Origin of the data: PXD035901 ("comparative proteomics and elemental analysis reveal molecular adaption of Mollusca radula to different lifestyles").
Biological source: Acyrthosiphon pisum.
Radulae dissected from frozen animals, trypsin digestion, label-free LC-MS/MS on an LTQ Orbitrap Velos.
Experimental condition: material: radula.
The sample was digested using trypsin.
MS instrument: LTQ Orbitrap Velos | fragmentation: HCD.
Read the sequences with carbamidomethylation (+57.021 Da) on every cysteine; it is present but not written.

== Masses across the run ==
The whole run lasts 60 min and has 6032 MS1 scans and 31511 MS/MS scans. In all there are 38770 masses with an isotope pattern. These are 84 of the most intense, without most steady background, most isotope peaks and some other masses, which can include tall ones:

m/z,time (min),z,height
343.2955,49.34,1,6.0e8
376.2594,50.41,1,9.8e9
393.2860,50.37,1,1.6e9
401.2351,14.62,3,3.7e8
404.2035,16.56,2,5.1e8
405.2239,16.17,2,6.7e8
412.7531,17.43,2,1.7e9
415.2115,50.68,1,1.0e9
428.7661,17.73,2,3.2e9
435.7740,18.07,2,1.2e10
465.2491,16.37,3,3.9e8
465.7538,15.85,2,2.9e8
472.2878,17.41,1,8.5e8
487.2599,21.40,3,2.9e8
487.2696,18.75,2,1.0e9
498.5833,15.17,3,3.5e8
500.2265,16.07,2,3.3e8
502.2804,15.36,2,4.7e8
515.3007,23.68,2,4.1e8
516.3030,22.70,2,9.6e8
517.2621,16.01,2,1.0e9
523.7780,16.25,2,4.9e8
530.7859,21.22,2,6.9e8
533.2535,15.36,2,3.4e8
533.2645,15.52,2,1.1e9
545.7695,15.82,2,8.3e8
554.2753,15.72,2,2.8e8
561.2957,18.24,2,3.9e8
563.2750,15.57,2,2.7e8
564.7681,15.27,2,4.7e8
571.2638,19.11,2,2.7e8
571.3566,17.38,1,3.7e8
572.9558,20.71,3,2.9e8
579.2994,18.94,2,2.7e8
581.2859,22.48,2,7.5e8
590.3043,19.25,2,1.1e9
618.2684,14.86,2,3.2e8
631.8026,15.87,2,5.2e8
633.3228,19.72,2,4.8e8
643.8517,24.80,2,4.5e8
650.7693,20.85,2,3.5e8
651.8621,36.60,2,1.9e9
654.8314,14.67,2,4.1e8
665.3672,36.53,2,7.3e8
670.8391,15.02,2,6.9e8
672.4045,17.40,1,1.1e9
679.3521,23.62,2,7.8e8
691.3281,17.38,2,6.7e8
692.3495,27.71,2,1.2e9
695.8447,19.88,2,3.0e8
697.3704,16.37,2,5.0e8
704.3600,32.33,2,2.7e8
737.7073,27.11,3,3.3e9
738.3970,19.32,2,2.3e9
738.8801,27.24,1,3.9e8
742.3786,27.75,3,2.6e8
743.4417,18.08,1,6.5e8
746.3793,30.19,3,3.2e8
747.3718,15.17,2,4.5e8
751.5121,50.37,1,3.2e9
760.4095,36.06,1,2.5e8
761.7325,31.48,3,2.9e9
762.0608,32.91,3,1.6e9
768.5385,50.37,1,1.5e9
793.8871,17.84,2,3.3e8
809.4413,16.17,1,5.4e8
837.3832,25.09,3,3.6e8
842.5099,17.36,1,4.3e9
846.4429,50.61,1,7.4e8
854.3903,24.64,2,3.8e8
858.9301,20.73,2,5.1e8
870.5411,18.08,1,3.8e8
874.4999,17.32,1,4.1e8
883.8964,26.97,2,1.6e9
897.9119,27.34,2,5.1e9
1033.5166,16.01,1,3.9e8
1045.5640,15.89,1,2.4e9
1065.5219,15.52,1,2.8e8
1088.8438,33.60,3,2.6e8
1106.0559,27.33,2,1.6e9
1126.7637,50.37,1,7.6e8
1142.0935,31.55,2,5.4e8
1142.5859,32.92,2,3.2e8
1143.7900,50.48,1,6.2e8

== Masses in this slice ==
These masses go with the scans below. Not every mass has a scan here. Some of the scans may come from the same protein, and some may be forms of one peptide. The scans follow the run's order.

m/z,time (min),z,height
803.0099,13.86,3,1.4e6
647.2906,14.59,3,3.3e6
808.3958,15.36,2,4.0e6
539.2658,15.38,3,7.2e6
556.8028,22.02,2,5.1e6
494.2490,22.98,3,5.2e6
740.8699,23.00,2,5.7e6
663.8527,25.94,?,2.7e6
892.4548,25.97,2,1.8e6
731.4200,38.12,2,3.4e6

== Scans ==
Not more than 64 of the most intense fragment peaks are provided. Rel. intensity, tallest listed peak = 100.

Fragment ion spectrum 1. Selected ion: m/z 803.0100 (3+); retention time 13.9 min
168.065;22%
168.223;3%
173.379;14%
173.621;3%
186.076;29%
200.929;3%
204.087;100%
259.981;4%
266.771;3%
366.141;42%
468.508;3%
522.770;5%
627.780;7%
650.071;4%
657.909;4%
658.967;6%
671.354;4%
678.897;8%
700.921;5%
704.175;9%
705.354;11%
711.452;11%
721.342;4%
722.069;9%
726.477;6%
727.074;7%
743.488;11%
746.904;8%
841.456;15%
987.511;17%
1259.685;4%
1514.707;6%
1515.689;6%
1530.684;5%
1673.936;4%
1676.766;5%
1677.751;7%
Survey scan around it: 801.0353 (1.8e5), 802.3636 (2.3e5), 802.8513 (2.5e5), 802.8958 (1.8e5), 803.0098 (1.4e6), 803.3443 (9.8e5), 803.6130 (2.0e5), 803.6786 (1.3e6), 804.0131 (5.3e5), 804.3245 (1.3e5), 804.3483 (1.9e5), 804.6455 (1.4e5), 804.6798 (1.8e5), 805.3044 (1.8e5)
Marked peaks: no assignments
Sequences that fit: unidentified

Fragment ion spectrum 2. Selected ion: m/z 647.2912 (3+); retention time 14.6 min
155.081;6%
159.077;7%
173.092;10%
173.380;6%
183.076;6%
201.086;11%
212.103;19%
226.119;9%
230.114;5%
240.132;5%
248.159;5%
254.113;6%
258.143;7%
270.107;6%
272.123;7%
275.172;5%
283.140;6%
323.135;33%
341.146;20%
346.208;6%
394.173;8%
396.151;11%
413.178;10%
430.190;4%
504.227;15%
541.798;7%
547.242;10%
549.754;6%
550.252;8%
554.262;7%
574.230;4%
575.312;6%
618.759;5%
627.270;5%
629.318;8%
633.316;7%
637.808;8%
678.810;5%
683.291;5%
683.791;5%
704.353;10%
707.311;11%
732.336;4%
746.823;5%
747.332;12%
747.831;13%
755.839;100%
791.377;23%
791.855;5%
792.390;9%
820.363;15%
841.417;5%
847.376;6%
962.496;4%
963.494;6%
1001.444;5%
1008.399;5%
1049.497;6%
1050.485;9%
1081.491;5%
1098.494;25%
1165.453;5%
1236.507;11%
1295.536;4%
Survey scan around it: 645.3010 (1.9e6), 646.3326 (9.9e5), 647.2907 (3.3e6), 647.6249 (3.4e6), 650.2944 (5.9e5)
Marked peaks: 275.172 = y2 +QK | 346.208 = y3 +A | 575.312 = y6 +ASA | 704.353 = y7 +E | 841.417 = y8 +H | 1001.444 = y9 +C | 1098.494 = y10 +P | 549.754 = y10^2 | 678.810 = y13^2 +SGN | 707.311 = y14^2 +G | 755.839 = y15^2 +P | 201.086 = b2 +EA | 272.123 = b3 +A | 430.190 = b5 +SA | 1236.507 = b13 | 618.759 = b13^2 | 258.143 = y2-17 | 746.823 = y15-18^2 | 747.332 = y15-17^2 | 183.076 = b2-18 | 254.113 = b3-18 | 341.146 = b4-18 | 173.092 = a2 | 155.081 = int(PG) | 159.077 = int(AS) | 212.103 = int(NP) | 226.119 = int(APG) | 230.114 = int(AAS) | 413.178 = int(PGSGN) | 747.831 = y15-17^2 13C
Sequences that fit: {"EAASAPGSGNPCHEASAAQK": 0.99}

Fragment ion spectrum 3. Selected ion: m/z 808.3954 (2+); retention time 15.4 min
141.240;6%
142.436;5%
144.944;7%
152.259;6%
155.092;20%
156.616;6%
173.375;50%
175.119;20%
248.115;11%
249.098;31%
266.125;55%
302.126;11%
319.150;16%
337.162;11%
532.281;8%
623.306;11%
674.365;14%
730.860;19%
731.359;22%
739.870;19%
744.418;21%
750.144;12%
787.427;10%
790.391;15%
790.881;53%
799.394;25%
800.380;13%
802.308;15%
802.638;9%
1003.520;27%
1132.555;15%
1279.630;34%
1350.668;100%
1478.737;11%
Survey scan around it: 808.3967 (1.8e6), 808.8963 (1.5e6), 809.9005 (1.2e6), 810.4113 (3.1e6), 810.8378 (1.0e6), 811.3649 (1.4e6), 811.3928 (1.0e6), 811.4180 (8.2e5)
Marked peaks: 175.119 = y1 +R | 532.281 = y4 +NKD | 1003.520 = y9 | 1132.555 = y10 +E | 1279.630 = y11 +F | 1350.668 = y12 +A | 1478.737 = y13 +Q | 739.870 = y13^2 | 266.125 = b2 +HQ | 337.162 = b3 +A | 730.860 = y13-18^2 | 731.359 = y13-17^2 | 248.115 = b2-18 | 249.098 = b2-17 | 319.150 = b3-18 | 799.394 = p-18^2
Sequences that fit: {"HQAFEAEIASNKDR": 0.99}
From: Spectrin beta chain (A0A8R1W7C6)

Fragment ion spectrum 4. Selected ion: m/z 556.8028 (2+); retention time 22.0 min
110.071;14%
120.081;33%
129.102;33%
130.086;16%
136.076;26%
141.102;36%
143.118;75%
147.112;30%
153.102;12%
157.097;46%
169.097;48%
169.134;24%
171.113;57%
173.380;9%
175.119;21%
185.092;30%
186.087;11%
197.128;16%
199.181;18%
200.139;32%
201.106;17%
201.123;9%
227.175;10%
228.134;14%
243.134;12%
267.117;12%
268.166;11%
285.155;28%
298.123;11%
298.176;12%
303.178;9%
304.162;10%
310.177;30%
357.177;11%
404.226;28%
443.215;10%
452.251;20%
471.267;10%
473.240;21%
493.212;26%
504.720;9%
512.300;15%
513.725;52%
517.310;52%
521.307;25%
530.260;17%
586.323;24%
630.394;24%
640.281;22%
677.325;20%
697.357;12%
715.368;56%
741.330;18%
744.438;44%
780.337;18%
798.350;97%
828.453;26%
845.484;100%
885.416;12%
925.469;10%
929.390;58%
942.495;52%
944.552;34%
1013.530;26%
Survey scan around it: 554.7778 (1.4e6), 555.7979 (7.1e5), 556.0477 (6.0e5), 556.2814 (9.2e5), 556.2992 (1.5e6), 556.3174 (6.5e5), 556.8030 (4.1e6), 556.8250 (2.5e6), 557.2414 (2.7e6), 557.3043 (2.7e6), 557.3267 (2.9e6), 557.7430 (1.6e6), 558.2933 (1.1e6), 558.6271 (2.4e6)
Marked peaks: 147.112 = y1 +K | 310.177 = y2 +Y | 473.240 = y3 +Y | 586.323 = y4 +L | 715.368 = y5 +E | 828.453 = y6 +L | 942.495 = y7 +N | 1013.530 = y8 +A | 171.113 = b2 +VA | 285.155 = b3 +N | 129.102 = y1-18 | 130.086 = y1-17 | 697.357 = y5-18 | 925.469 = y7-17 | 153.102 = b2-18 | 143.118 = a2 | 357.177 = int(NLE) | 136.076 = imm Y
Sequences that fit: {"VANLELYYK": 0.99}
From: Clathrin heavy chain (A0A8R2ADZ6)

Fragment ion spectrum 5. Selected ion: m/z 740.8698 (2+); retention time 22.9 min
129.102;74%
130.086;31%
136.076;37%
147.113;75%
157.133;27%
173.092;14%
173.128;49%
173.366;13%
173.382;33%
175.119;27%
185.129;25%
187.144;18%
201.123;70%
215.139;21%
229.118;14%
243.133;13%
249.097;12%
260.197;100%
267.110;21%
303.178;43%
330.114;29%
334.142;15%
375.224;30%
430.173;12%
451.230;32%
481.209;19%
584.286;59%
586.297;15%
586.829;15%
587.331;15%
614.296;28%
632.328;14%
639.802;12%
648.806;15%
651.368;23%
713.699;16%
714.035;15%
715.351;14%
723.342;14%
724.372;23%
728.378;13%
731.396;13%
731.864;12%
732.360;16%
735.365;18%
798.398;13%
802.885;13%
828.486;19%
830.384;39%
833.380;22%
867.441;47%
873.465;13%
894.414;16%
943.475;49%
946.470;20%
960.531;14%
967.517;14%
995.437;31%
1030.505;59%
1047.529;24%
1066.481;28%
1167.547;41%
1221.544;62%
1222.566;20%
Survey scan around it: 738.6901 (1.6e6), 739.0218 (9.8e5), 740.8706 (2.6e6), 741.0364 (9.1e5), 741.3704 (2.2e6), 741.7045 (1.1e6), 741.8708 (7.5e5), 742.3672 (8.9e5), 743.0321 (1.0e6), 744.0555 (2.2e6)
Marked peaks: 147.113 = y1 +K | 260.197 = y2 +I | 375.224 = y3 +D | 651.368 = y5 +LY | 867.441 = y7 +TD | 1030.505 = y8 +Y | 1167.547 = y9 +H | 584.286 = y9^2 | 648.806 = y10^2 +E | 185.129 = b2 +AL | 451.230 = b4 +EH | 614.296 = b5 +Y | 715.351 = b6 +T | 830.384 = b7 +D | 1221.544 = b10 +LYD | 129.102 = y1-18 | 130.086 = y1-17 | 639.802 = y10-18^2 | 157.133 = a2 | 586.297 = a5 | 731.864 = p-18^2 | 732.360 = p-17^2 | 201.123 = int(DL-28) | 215.139 = int(LE-28) | 229.118 = int(DL) | 243.133 = int(LE) | 249.097 = int(EH-18) | 267.110 = int(EH) | 430.173 = int(EHY) | 136.076 = imm Y
Sequences that fit: {"ALEHYTDLYDIK": 0.99}
From: Clathrin heavy chain (A0A8R2ADZ6)

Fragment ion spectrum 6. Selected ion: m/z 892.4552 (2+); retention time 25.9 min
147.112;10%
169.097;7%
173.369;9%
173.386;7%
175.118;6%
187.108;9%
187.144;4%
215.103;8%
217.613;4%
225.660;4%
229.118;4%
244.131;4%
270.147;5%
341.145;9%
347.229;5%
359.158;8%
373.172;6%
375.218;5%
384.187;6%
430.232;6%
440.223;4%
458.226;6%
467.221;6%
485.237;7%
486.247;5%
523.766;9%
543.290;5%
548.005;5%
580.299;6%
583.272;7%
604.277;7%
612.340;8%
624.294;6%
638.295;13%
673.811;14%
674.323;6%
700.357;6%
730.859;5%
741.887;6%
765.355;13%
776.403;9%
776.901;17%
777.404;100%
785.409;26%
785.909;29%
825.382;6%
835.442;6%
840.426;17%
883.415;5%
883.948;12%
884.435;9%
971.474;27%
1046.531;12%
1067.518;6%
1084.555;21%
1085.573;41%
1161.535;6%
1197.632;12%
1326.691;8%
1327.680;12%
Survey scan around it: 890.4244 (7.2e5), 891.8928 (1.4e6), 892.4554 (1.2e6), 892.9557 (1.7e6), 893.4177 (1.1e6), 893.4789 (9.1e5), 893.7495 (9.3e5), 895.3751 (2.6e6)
Marked peaks: 147.112 = y1 +K | 347.229 = y3 +SL | 612.340 = y5 +HQ | 840.426 = y7 +NN | 971.474 = y8 +M | 486.247 = y8^2 | 1084.555 = y9 +L | 1197.632 = y10 +L | 1326.691 = y11 +E | 741.887 = y13^2 +GV | 785.409 = y14^2 +S | 215.103 = b2 +DV | 359.158 = b4 +SG | 458.226 = b5 +V | 700.357 = b7 +EL | 1067.518 = y9-17 | 776.403 = y14-18^2 | 776.901 = y14-17^2 | 341.145 = b4-18 | 187.108 = a2 | 430.232 = a5 | 883.948 = p-17^2 | 244.131 = int(VSG) | 373.172 = int(SGVE) | 785.909 = y14^2 13C
Sequences that fit: {"DVSGVELLMNNHQSLK": 0.99}
From: Spectrin beta chain (A0A8R1W7C6)

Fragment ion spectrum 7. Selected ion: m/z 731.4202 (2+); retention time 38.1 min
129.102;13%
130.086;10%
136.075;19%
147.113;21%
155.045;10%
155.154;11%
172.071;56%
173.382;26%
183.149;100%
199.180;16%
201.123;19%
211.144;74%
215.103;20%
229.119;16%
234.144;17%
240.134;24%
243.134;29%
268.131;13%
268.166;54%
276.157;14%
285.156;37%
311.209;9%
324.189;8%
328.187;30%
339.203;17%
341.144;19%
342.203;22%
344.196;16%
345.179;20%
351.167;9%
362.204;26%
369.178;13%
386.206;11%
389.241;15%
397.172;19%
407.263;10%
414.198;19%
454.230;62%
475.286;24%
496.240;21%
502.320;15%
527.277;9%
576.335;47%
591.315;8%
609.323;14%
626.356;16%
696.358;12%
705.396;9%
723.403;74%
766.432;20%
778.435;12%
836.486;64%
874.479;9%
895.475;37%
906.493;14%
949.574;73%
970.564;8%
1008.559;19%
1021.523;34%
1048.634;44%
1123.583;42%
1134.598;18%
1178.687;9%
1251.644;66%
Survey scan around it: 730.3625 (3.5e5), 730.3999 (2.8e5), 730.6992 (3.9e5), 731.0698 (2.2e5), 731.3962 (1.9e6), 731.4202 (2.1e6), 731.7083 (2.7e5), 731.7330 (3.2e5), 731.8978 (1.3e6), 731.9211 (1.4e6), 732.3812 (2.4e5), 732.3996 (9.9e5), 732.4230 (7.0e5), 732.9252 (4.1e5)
Marked peaks: 147.113 = y1 +K | 234.144 = y2 +S | 362.204 = y3 +Q | 475.286 = y4 +L | 576.335 = y5 +T | 723.403 = y6 +F | 836.486 = y7 +L | 949.574 = y8 +L | 1048.634 = y9 +V | 172.071 = b2 +GN | 285.156 = b3 +L | 414.198 = b4 +E | 626.356 = b6 +VL | 129.102 = y1-18 | 130.086 = y1-17 | 344.196 = y3-18 | 345.179 = y3-17 | 705.396 = y6-18 | 155.045 = b2-17 | 268.131 = b3-17 | 397.172 = b4-17 | 496.240 = b5-17 | 609.323 = b6-17 | 386.206 = a4 | 324.189 = int(LEV-18) | 342.203 = int(LEV)
Sequences that fit: {"GNLEVLLFTLQSK": 0.80, "GNLEVLLFTIQSK": 0.15}
The I/L forms fit the peaks equally well.
From: Spectrin beta chain (A0A8R1W7C6)

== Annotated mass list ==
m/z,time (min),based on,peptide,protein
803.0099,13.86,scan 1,no label,-
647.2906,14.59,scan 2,EAASAPGSGNPCHEASAAQK,-
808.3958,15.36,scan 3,HQAFEAEIASNKDR,Spectrin beta chain (A0A8R1W7C6)
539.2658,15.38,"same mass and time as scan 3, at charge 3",HQAFEAEIASNKDR,Spectrin beta chain (A0A8R1W7C6)
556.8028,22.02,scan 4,VANLELYYK,Clathrin heavy chain (A0A8R2ADZ6)
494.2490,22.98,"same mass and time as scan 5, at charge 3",ALEHYTDLYDIK,Clathrin heavy chain (A0A8R2ADZ6)
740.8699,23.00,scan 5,ALEHYTDLYDIK,Clathrin heavy chain (A0A8R2ADZ6)
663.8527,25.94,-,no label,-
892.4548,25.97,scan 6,DVSGVELLMNNHQSLK,Spectrin beta chain (A0A8R1W7C6)
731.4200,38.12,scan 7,GNLEVLLFTLQSK (I or L uncertain),Spectrin beta chain (A0A8R1W7C6)

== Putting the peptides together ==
- Scans 3, 6 and 7: 3 peptides of Spectrin beta chain (A0A8R1W7C6). These scans cover residues 357-369, 1321-1334 and 1947-1962 of its 2378 residues.
- Scans 4 and 5: 2 peptides of Clathrin heavy chain (A0A8R2ADZ6). These scans cover residues 638-649 and 1410-1418 of its 1700 residues.